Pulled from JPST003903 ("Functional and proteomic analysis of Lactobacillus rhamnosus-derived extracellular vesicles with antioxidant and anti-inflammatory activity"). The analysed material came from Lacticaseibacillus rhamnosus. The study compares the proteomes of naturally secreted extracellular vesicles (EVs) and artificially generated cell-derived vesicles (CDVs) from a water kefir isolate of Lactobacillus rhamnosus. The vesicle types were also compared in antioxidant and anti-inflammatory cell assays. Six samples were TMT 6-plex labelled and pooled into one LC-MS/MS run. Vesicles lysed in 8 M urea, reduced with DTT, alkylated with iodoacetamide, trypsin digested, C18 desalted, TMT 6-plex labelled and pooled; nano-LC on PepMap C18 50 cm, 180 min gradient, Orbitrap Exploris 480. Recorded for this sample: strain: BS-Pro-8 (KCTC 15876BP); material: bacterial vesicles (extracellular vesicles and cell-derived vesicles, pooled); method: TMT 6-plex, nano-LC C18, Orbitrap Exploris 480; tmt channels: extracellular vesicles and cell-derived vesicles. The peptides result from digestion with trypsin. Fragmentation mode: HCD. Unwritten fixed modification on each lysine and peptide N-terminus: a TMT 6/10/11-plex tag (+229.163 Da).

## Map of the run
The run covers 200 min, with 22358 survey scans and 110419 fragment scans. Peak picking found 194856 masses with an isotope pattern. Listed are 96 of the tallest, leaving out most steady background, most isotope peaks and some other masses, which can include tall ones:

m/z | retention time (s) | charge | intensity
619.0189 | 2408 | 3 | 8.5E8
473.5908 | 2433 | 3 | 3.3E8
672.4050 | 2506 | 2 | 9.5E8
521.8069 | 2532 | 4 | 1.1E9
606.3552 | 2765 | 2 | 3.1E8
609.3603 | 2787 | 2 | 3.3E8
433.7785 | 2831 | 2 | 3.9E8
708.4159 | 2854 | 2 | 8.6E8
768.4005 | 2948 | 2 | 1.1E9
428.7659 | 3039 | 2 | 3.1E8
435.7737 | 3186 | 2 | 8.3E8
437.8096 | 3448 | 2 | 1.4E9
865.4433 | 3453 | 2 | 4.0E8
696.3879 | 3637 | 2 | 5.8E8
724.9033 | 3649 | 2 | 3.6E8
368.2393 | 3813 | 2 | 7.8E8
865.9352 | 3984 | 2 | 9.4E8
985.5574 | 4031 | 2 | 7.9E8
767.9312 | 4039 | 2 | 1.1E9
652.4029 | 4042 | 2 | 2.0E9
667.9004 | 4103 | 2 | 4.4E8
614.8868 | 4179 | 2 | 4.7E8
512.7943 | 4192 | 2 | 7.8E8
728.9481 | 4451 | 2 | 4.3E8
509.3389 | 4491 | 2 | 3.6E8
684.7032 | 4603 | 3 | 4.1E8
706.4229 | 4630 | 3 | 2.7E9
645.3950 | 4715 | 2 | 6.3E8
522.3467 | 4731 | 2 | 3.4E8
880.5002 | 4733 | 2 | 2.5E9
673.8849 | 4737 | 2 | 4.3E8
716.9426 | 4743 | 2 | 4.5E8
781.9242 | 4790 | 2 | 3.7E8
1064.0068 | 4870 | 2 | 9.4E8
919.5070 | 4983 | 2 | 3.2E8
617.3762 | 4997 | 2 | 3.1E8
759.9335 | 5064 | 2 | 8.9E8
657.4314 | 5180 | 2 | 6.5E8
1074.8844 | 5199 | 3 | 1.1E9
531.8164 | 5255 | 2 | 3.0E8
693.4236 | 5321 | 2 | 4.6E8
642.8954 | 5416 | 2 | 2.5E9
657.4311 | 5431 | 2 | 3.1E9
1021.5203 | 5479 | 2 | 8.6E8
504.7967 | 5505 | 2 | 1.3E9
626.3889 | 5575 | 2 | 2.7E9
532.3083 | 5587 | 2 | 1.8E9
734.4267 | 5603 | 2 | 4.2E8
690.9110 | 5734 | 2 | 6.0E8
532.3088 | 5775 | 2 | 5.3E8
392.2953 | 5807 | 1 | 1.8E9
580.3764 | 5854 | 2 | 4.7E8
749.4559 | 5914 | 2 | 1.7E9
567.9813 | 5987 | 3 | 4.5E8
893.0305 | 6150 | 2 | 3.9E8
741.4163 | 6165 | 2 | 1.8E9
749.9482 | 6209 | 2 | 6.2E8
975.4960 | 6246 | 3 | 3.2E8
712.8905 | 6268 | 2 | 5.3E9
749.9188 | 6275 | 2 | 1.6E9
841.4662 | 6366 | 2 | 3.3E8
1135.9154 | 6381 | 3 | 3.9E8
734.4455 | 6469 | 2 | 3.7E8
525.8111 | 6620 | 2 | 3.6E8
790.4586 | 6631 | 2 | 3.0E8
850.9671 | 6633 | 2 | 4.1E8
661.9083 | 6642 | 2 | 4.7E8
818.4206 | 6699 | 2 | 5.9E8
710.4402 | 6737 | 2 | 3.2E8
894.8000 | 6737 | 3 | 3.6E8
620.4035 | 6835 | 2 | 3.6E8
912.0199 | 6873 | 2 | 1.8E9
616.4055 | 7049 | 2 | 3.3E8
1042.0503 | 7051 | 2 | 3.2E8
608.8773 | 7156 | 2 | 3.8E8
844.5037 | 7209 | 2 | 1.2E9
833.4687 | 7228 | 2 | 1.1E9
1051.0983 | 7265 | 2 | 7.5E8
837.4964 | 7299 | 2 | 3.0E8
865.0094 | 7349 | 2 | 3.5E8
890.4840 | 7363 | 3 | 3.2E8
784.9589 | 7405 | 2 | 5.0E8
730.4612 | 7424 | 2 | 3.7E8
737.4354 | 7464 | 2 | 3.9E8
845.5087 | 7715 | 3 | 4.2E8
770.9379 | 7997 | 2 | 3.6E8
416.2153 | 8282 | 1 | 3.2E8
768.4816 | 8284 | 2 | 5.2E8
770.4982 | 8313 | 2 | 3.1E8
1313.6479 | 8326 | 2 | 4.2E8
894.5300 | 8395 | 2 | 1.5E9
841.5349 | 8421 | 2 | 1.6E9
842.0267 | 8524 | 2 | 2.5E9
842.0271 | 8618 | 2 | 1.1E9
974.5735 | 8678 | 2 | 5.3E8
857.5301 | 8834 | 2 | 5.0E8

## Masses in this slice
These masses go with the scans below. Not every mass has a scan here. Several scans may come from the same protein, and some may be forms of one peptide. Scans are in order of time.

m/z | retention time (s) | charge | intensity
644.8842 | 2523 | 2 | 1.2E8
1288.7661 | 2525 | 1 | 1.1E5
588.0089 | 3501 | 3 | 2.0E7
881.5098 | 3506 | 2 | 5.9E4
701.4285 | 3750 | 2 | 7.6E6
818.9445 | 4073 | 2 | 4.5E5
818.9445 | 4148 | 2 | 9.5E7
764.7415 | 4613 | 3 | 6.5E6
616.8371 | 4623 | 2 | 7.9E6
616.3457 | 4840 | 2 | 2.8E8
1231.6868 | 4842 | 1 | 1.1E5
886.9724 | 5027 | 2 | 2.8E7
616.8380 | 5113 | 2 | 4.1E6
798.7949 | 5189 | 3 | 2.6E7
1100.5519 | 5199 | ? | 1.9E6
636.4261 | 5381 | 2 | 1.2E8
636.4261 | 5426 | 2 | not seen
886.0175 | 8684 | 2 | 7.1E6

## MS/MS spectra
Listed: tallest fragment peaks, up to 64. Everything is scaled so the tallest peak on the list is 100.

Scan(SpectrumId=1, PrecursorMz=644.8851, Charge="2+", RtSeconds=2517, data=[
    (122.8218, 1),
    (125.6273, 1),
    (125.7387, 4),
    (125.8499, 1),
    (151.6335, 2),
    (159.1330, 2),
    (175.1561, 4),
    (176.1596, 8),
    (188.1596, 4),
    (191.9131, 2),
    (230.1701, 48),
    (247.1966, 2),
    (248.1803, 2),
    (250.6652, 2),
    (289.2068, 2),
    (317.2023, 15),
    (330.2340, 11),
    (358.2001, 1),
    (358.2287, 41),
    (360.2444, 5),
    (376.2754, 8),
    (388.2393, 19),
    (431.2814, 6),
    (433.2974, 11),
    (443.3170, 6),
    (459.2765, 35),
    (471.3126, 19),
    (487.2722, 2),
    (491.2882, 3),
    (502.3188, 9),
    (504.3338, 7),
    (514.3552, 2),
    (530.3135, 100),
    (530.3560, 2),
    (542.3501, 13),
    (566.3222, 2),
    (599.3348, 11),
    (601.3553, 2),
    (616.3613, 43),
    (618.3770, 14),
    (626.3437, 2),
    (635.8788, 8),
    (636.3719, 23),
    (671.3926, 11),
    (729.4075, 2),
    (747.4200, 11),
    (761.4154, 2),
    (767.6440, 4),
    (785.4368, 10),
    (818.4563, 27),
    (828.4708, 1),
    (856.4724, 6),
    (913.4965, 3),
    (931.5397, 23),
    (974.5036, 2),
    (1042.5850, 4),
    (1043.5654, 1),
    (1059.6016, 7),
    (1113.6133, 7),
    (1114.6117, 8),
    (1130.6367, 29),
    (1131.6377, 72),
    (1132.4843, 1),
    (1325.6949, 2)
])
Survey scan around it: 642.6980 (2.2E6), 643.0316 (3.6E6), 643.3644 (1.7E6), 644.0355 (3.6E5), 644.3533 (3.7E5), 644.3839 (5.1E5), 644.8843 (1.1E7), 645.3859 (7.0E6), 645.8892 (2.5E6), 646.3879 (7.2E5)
Assignments: y1 = 376.2754, y2 = 433.2974, y3 = 504.3338, y4 = 618.3770, y5 = 747.4200, y6 = 818.4563, y7 = 931.5397, b1 = 358.2287, b2 = 471.3126, b3 = 542.3501, b4 = 671.3926, b5 = 785.4368, b6 = 856.4724, b7 = 913.4965, y4-NH3 = 601.3553, y5-H2O = 729.4075, a1 = 330.2340, a2 = 443.3170, a3 = 514.3552, precursor-H2O^2+ = 635.8788, precursor-NH3^2+ = 636.3719, tag ion = 230.1701
Matches: {"QIAENAGK": 0.99}

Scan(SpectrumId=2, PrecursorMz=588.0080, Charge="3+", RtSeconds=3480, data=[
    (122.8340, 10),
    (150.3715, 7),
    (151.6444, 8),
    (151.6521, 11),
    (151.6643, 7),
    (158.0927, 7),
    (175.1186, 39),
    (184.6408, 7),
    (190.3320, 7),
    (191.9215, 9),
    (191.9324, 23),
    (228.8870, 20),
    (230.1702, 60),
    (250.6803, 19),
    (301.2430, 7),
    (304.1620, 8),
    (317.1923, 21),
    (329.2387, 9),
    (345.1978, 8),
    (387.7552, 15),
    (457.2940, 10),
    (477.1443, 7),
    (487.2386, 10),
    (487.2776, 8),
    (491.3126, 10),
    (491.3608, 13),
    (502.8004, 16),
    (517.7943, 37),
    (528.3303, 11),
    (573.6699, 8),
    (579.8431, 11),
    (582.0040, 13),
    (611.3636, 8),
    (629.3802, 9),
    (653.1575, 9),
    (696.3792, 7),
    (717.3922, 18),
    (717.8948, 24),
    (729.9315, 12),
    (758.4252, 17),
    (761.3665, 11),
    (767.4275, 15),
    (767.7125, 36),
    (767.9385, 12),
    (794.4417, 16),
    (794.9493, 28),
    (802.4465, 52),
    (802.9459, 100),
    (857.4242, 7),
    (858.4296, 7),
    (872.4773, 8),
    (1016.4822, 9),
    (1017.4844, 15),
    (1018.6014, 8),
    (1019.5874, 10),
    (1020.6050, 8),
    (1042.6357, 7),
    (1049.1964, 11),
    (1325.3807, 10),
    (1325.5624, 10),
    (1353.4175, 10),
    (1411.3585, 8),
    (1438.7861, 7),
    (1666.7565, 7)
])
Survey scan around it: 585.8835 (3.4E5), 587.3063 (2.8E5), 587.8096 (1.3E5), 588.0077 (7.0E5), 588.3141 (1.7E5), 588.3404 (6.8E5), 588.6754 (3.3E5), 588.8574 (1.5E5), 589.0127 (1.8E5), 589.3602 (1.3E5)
Assignments: y1 = 175.1186, y2 = 304.1620, y4^2+ = 387.7552, y6^2+ = 502.8004, y11^2+ = 717.3922, b1 = 329.2387, b3 = 457.2940, b4 = 528.3303, b5 = 629.3802, b6 = 758.4252, b10^2+ = 729.9315, y1-NH3 = 158.0927, b5-H2O = 611.3636, a1 = 301.2430, precursor-H2O^3+ = 582.0040, tag ion = 230.1702, y11^2+ 13C = 717.8948
Matches: {"VGAATETELKER": 0.99}

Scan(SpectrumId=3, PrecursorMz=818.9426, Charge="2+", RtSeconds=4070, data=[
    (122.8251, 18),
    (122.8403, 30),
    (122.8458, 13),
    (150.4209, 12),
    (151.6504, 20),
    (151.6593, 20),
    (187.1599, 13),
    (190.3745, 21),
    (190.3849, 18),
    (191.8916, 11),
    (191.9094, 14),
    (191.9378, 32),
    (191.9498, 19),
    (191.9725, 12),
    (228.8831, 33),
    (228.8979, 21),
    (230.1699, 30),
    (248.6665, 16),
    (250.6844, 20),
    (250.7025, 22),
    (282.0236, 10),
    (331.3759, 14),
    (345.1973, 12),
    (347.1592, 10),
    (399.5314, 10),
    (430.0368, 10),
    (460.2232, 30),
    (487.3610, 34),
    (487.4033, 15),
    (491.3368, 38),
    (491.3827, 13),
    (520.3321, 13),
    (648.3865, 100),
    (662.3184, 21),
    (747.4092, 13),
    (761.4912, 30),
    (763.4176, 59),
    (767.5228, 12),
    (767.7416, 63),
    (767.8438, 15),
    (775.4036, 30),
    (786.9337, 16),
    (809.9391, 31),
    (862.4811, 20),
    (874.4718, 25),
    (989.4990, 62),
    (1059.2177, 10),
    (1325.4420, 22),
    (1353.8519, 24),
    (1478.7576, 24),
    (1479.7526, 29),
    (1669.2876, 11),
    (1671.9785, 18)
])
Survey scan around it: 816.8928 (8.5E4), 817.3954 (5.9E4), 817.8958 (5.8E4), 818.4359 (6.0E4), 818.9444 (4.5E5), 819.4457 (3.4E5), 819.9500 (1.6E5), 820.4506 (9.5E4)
Assignments: y3 = 520.3321, y5 = 648.3865, y6 = 763.4176, y7 = 862.4811, b1 = 345.1973, b2 = 460.2232, b4 = 662.3184, b5 = 775.4036, b6 = 874.4718, b7 = 989.4990, a5 = 747.4092, precursor-H2O^2+ = 809.9391, tag ion = 230.1699
Matches: {"DDTTIVDGAGSK": 0.99}

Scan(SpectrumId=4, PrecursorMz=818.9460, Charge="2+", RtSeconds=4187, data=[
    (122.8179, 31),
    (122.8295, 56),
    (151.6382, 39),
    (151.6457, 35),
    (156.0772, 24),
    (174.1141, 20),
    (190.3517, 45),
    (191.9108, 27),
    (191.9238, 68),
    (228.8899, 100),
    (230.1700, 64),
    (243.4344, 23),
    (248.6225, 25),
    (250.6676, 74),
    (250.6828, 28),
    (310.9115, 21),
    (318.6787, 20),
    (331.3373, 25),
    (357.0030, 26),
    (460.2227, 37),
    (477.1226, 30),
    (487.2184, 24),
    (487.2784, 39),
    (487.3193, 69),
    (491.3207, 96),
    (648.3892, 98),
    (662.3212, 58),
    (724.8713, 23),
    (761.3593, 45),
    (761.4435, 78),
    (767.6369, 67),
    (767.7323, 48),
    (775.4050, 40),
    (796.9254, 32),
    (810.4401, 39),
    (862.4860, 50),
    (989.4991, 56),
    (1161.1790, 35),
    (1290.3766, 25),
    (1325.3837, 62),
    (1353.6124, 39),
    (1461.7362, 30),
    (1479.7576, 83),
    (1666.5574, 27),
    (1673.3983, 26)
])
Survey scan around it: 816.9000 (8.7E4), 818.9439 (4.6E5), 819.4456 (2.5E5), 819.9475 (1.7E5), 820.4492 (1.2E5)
Same precursor as scan 3, but 2 min later. The peaks in common include scan 3's b2, b4, b5, b7, y5 and y7.
Assignments: y5 = 648.3892, y7 = 862.4860, b2 = 460.2227, b4 = 662.3212, b5 = 775.4050, b7 = 989.4991, tag ion = 230.1700
Matches: {"DDTTIVDGAGSK": 0.90}

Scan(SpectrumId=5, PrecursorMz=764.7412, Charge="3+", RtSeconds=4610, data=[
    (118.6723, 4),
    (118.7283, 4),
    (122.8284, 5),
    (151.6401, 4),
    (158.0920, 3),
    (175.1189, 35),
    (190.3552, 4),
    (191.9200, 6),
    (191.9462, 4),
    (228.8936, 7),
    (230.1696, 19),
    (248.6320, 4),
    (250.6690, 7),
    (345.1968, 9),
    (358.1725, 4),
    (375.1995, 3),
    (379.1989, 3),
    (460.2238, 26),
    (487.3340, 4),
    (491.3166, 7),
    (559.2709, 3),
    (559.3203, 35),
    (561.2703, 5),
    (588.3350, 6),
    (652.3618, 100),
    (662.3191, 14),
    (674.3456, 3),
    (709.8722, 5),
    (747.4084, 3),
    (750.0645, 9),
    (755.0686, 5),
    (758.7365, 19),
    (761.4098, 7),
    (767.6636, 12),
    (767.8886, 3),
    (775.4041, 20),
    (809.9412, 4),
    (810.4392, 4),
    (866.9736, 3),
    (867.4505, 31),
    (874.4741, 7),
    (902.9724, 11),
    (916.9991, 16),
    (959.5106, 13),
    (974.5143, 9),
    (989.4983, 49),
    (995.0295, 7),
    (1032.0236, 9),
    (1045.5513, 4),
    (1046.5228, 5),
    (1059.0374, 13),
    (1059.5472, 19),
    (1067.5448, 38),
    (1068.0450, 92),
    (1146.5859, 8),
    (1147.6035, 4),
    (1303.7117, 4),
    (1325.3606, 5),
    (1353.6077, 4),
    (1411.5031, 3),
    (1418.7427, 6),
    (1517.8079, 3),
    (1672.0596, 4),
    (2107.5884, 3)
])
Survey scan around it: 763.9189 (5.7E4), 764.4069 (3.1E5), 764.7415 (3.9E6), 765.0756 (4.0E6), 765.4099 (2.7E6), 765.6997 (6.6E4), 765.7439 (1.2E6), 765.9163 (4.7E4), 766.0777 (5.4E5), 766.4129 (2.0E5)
Against scan 4, this peptide measures about 655.32 Da heavier. The peaks in common include that scan's b2, b4, b5 and b7. Moved by the same mass: scan 4's y5 to 1303.7117 (y11 here), y7 to 1517.8079 (y13 here).
Assignments: y1 = 175.1189, y3 = 375.1995, y5 = 559.3203, y6 = 674.3456, y9^2+ = 588.3350, y11 = 1303.7117, y11^2+ = 652.3618, y12 = 1418.7427, y12^2+ = 709.8722, y13 = 1517.8079, y16^2+ = 916.9991, y17^2+ = 974.5143, b1 = 345.1968, b2 = 460.2238, b3 = 561.2703, b4 = 662.3191, b5 = 775.4041, b6 = 874.4741, b7 = 989.4983, b8 = 1046.5228, b12^2+ = 809.9412, b13^2+ = 867.4505, b14^2+ = 902.9724, b15^2+ = 959.5106, b16^2+ = 995.0295, b17^2+ = 1059.5472, y1-NH3 = 158.0920, y3-NH3 = 358.1725, a5 = 747.4084, precursor-H2O^3+ = 758.7365, tag ion = 230.1696, b12^2+ 13C = 810.4392
Matches: {"DDTTIVDGAGSKDAIAER": 0.99}

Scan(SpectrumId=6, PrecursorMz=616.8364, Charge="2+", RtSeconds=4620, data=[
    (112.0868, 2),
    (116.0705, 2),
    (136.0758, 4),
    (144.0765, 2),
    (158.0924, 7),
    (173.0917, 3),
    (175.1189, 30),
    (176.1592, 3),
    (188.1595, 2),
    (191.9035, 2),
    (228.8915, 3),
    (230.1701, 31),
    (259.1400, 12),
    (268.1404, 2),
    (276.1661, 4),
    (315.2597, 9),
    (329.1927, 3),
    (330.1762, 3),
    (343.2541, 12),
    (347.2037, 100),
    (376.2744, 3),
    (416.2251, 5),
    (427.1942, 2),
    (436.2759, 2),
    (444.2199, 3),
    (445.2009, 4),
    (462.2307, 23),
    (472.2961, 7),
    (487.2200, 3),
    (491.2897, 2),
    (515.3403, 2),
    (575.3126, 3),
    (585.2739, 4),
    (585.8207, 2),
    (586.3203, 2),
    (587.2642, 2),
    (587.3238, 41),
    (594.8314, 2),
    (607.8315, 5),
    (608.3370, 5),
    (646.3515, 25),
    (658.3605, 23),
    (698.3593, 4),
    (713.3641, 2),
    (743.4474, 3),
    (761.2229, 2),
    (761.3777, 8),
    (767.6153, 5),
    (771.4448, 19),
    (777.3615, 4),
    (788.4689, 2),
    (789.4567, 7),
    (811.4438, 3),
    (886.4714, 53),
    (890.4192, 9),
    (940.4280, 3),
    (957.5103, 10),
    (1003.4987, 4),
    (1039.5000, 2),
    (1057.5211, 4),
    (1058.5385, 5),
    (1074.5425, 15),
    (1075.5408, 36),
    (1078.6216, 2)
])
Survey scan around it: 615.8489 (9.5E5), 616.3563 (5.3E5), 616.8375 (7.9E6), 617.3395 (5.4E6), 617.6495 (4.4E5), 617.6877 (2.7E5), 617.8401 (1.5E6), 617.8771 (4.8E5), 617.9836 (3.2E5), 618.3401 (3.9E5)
Assignments: y1 = 175.1189, y2 = 276.1661, y3 = 347.2037, y4 = 462.2307, y5 = 575.3126, y6 = 646.3515, y7 = 761.3777, y8 = 890.4192, b1 = 343.2541, b2 = 472.2961, b3 = 587.3238, b4 = 658.3605, b5 = 771.4448, b6 = 886.4714, b7 = 957.5103, y1-NH3 = 158.0924, y2-NH3 = 259.1400, y3-H2O = 329.1927, y3-NH3 = 330.1762, y4-H2O = 444.2199, y4-NH3 = 445.2009, a1 = 315.2597, a5 = 743.4474, precursor-H2O^2+ = 607.8315, internal-AT = 173.0917, immonium R-NH3 = 112.0868, tag ion = 230.1701, precursor-H2O^2+ 13C = 608.3370
Matches: {"IEDALN(deam)ATR": 0.99}

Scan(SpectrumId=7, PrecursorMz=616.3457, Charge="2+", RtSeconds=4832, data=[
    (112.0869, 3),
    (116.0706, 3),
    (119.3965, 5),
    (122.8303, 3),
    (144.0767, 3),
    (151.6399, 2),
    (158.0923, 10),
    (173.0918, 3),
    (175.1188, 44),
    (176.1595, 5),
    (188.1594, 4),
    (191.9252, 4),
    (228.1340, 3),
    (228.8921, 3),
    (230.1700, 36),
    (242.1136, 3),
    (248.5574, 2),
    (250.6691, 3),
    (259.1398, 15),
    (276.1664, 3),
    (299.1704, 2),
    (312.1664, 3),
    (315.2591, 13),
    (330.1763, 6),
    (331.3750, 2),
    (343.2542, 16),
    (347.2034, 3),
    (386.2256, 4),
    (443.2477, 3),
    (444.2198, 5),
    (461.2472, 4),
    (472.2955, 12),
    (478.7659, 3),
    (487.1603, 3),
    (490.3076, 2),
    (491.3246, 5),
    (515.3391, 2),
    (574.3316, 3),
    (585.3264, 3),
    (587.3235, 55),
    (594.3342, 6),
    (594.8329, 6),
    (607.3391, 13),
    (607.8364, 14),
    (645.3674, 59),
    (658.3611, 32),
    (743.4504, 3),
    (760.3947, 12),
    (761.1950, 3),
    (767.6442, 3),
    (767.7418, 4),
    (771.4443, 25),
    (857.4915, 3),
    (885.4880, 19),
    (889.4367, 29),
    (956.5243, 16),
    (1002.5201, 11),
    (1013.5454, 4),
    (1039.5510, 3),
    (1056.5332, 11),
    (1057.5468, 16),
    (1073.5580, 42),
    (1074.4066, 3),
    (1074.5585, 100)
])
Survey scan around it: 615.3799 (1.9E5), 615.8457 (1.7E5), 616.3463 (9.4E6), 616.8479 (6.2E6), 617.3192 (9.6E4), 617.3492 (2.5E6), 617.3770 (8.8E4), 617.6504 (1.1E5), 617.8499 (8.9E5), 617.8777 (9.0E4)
Against scan 6, this peptide measures about 0.98 Da lighter. Shared peaks include scan 6's b1, b2, b3, b4, b5, y1, y2 and y3. Shifted by that mass: scan 6's b6 to 885.4880, b7 to 956.5243, y4 to 461.2472, y5 to 574.3316, y6 to 645.3674.
Assignments: y1 = 175.1188, y2 = 276.1664, y3 = 347.2034, y4 = 461.2472, y5 = 574.3316, y6 = 645.3674, y7 = 760.3947, y8 = 889.4367, b1 = 343.2542, b2 = 472.2955, b3 = 587.3235, b4 = 658.3611, b5 = 771.4443, b6 = 885.4880, b7 = 956.5243, y1-NH3 = 158.0923, y2-NH3 = 259.1398, y3-NH3 = 330.1763, y4-NH3 = 444.2198, a1 = 315.2591, a5 = 743.4504, a6 = 857.4915, precursor-H2O^2+ = 607.3391, precursor-NH3^2+ = 607.8364, internal-AT = 173.0918, internal-LN = 228.1340, internal-ALN = 299.1704, immonium R-NH3 = 112.0869, tag ion = 230.1700
Matches: {"IEDALNATR": 0.99}

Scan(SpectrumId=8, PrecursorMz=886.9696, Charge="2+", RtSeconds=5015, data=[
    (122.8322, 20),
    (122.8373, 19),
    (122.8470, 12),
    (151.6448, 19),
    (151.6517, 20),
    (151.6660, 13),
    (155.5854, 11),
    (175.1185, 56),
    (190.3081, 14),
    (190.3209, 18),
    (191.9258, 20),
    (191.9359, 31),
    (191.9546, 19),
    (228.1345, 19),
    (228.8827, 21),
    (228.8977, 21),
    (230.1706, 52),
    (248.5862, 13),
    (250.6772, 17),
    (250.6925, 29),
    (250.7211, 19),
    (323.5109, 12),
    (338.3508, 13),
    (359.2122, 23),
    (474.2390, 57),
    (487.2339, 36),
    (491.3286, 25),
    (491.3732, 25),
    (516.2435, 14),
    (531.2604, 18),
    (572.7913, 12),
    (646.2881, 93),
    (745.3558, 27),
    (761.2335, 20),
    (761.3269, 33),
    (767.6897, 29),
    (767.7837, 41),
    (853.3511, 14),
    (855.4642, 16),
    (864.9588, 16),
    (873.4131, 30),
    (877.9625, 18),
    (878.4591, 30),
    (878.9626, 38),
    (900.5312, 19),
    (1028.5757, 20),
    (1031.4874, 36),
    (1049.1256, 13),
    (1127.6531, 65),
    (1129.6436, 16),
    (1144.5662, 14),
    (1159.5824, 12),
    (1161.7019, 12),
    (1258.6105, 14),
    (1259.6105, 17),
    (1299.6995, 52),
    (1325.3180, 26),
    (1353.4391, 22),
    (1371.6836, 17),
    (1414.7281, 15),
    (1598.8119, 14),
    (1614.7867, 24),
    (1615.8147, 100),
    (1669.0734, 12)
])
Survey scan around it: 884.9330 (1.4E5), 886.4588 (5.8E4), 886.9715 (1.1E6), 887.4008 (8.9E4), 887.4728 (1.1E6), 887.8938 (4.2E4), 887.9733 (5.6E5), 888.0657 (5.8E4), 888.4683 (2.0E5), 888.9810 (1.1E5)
Assignments: y1 = 175.1185, y8 = 900.5312, y9 = 1028.5757, y10 = 1127.6531, y12 = 1299.6995, y13 = 1414.7281, b1 = 359.2122, b2 = 474.2390, b3 = 531.2604, b4 = 646.2881, b5 = 745.3558, b6 = 873.4131, b8 = 1031.4874, b9 = 1144.5662, b10 = 1258.6105, b11 = 1371.6836, b13 = 1598.8119, precursor-H2O^2+ = 877.9625, precursor-NH3^2+ = 878.4591, tag ion = 230.1706, precursor-NH3^2+ 13C = 878.9626, b10 13C = 1259.6105
Matches: {"EDGDVQTGINIVQR": 0.99}

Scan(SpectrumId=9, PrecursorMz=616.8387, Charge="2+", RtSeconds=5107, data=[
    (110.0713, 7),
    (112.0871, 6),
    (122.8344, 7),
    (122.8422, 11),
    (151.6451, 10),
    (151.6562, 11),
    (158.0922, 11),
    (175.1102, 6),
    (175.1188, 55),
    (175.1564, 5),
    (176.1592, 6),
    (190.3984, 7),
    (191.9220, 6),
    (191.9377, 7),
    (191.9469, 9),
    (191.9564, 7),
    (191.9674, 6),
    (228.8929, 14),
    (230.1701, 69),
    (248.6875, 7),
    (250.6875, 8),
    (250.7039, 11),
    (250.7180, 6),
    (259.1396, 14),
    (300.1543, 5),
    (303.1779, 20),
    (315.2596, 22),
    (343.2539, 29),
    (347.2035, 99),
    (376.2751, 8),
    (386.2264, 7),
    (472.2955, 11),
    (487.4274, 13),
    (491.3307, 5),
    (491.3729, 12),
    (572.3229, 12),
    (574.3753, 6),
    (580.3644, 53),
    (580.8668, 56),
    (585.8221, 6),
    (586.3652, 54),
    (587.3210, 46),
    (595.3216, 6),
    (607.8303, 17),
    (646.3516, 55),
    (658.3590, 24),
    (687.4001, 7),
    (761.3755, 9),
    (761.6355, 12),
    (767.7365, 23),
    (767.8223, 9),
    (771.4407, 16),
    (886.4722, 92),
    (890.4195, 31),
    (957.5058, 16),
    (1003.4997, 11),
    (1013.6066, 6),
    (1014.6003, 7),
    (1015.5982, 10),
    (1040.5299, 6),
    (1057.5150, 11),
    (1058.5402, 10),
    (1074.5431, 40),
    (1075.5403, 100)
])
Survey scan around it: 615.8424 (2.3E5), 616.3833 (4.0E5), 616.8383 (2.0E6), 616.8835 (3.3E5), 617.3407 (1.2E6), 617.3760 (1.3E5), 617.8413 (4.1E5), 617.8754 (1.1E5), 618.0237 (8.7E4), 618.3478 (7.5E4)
The same precursor as scan 6, but 8 min later. Recurring here: that scan's b5, b6, b7, y1, y3, y6, y7 and y8.
Assignments: y1 = 175.1188, y3 = 347.2035, y6 = 646.3516, y7 = 761.3755, y8 = 890.4195, b1 = 343.2539, b2 = 472.2955, b3 = 587.3210, b4 = 658.3590, b5 = 771.4407, b6 = 886.4722, b7 = 957.5058, y1-NH3 = 158.0922, y2-NH3 = 259.1396, a1 = 315.2596, precursor-H2O^2+ = 607.8303, internal-DAL = 300.1543, immonium R-NH3 = 112.0871, tag ion = 230.1701
Matches: {"IEDALN(deam)ATR": 0.99}

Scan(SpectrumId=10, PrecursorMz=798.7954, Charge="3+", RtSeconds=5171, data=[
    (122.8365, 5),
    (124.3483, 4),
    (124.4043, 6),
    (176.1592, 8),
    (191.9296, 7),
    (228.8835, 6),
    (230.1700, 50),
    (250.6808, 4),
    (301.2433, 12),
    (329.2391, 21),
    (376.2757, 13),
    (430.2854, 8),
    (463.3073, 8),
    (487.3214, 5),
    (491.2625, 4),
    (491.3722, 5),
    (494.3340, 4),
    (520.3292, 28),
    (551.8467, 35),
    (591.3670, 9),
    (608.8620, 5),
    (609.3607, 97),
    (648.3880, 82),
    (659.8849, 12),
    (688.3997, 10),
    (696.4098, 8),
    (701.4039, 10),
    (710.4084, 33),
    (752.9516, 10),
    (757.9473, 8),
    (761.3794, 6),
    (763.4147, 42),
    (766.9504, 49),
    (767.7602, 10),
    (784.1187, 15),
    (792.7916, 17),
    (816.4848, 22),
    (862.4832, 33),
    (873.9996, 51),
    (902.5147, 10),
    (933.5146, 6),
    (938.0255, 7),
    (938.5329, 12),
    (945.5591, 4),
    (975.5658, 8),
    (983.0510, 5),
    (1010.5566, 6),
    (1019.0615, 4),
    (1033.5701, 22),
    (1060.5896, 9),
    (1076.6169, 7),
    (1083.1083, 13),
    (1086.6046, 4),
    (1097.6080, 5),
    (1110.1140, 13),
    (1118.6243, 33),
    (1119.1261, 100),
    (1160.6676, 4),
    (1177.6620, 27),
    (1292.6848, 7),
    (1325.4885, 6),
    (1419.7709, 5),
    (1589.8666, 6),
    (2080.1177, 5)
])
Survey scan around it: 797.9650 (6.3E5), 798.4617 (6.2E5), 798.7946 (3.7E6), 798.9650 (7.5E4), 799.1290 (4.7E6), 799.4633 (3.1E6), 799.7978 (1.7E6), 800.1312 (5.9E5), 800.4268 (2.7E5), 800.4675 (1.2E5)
Compared with scan 3, the neutral mass is about 757.49 Da heavier. Recurring here: scan 3's y3, y5, y6 and y7.
Assignments: y1 = 376.2757, y2 = 463.3073, y3 = 520.3292, y4 = 591.3670, y5 = 648.3880, y6 = 763.4147, y7 = 862.4832, y8 = 975.5658, y9 = 1076.6169, y10 = 1177.6620, y11 = 1292.6848, y14^2+ = 933.5146, y15^2+ = 983.0510, y16^2+ = 1033.5701, b1 = 329.2391, b2 = 430.2854, b5^2+ = 494.3340, b6^2+ = 551.8467, b7^2+ = 609.3607, b8^2+ = 659.8849, b9^2+ = 710.4084, b10^2+ = 766.9504, b11^2+ = 816.4848, b12^2+ = 873.9996, b13^2+ = 902.5147, b14^2+ = 938.0255, b9-H2O^2+ = 701.4039, b10-H2O^2+ = 757.9473, a1 = 301.2433, precursor-H2O^3+ = 792.7916, tag ion = 230.1700, b14^2+ 13C = 938.5329
Matches: {"VTVTKDDTTIVDGAGSK": 0.99}

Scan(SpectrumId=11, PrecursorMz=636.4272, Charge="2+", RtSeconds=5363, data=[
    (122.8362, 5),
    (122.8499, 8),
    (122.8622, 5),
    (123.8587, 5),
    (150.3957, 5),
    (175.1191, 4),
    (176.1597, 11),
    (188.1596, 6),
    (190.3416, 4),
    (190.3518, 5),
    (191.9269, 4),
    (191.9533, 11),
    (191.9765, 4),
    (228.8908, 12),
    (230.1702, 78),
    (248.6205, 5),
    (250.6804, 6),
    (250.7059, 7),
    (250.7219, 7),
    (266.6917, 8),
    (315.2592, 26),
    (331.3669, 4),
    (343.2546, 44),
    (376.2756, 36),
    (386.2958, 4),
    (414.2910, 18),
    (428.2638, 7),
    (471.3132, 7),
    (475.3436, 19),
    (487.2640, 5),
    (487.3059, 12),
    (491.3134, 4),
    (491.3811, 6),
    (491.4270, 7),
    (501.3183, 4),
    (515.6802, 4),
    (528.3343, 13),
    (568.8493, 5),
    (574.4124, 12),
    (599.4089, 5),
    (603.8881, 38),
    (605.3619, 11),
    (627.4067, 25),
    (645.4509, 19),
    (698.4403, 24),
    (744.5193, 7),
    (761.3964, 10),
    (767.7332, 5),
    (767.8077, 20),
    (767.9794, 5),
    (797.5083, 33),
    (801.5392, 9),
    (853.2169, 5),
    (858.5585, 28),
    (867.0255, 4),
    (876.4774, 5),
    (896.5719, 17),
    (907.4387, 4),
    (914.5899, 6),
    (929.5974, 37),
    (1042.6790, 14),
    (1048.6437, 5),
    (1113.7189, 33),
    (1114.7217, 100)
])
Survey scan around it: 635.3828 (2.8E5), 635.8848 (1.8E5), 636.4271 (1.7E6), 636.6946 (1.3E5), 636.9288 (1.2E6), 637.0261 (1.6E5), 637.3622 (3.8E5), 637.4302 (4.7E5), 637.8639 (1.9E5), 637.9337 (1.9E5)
Assignments: y1 = 376.2756, y2 = 475.3436, y3 = 574.4124, y4 = 645.4509, y5 = 744.5193, y6 = 801.5392, y7 = 858.5585, y8 = 929.5974, b1 = 343.2546, b2 = 414.2910, b3 = 471.3132, b4 = 528.3343, b5 = 627.4067, b6 = 698.4403, b7 = 797.5083, b8 = 896.5719, a1 = 315.2592, a2 = 386.2958, a5 = 599.4089, tag ion = 230.1702
Matches: {"LAGGVAVVK": 0.99}

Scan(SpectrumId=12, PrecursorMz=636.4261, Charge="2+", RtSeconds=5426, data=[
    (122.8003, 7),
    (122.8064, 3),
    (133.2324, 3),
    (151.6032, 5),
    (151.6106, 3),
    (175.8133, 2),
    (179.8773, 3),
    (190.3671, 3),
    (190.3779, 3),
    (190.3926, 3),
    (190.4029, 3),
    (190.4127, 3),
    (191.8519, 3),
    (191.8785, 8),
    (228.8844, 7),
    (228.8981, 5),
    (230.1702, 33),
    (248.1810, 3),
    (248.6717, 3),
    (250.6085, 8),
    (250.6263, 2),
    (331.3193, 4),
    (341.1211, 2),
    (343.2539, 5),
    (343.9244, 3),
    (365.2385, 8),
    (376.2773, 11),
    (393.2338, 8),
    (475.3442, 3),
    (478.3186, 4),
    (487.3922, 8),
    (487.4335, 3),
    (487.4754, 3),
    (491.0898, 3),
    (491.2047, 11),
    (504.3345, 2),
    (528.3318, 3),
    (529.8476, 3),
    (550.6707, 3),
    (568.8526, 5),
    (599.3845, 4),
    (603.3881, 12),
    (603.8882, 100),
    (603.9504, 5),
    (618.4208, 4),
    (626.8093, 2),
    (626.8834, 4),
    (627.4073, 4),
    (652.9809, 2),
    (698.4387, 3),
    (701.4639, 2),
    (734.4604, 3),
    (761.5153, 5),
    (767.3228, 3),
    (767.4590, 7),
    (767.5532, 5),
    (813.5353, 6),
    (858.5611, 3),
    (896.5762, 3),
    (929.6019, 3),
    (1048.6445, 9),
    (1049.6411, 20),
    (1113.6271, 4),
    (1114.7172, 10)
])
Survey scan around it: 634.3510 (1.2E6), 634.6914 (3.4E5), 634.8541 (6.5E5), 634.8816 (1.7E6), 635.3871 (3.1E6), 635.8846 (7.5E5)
The same precursor as scan 11. The peaks in common include scan 11's b4, b5, b6, b8, y1, y2, y7 and y8.
Assignments: y1 = 376.2773, y2 = 475.3442, y7 = 858.5611, y8 = 929.6019, b1 = 343.2539, b4 = 528.3318, b5 = 627.4073, b6 = 698.4387, b8 = 896.5762, tag ion = 230.1702
Matches: {"LAGGVAVVK": 0.90}

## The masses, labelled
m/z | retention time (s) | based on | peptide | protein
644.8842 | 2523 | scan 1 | QIAENAGK | groL
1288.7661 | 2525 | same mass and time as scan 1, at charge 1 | QIAENAGK | groL
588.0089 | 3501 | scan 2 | VGAATETELKER | groL
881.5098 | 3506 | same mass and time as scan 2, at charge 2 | VGAATETELKER | groL
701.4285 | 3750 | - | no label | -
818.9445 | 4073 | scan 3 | DDTTIVDGAGSK | groL
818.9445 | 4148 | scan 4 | DDTTIVDGAGSK | groL
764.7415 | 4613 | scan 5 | DDTTIVDGAGSKDAIAER | groL
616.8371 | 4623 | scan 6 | IEDALN(deam)ATR | groL
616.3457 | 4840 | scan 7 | IEDALNATR | groL
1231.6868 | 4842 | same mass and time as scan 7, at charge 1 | IEDALNATR | groL
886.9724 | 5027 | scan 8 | EDGDVQTGINIVQR | groL
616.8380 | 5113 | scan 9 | IEDALN(deam)ATR | groL
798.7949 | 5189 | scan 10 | VTVTKDDTTIVDGAGSK | groL
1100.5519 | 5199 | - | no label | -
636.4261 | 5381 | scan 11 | LAGGVAVVK | groL
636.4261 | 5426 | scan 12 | LAGGVAVVK | groL
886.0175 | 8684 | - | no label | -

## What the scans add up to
- Scans 1, 2, 3, 4, 5, 6, 7, 8, 9, 10, 11 and 12: 8 peptides of Chaperonin GroEL (groL, A0AAP8J127). These scans cover residues 321-343, 370-390, 394-402, 429-442 and 450-457 of its 544 residues.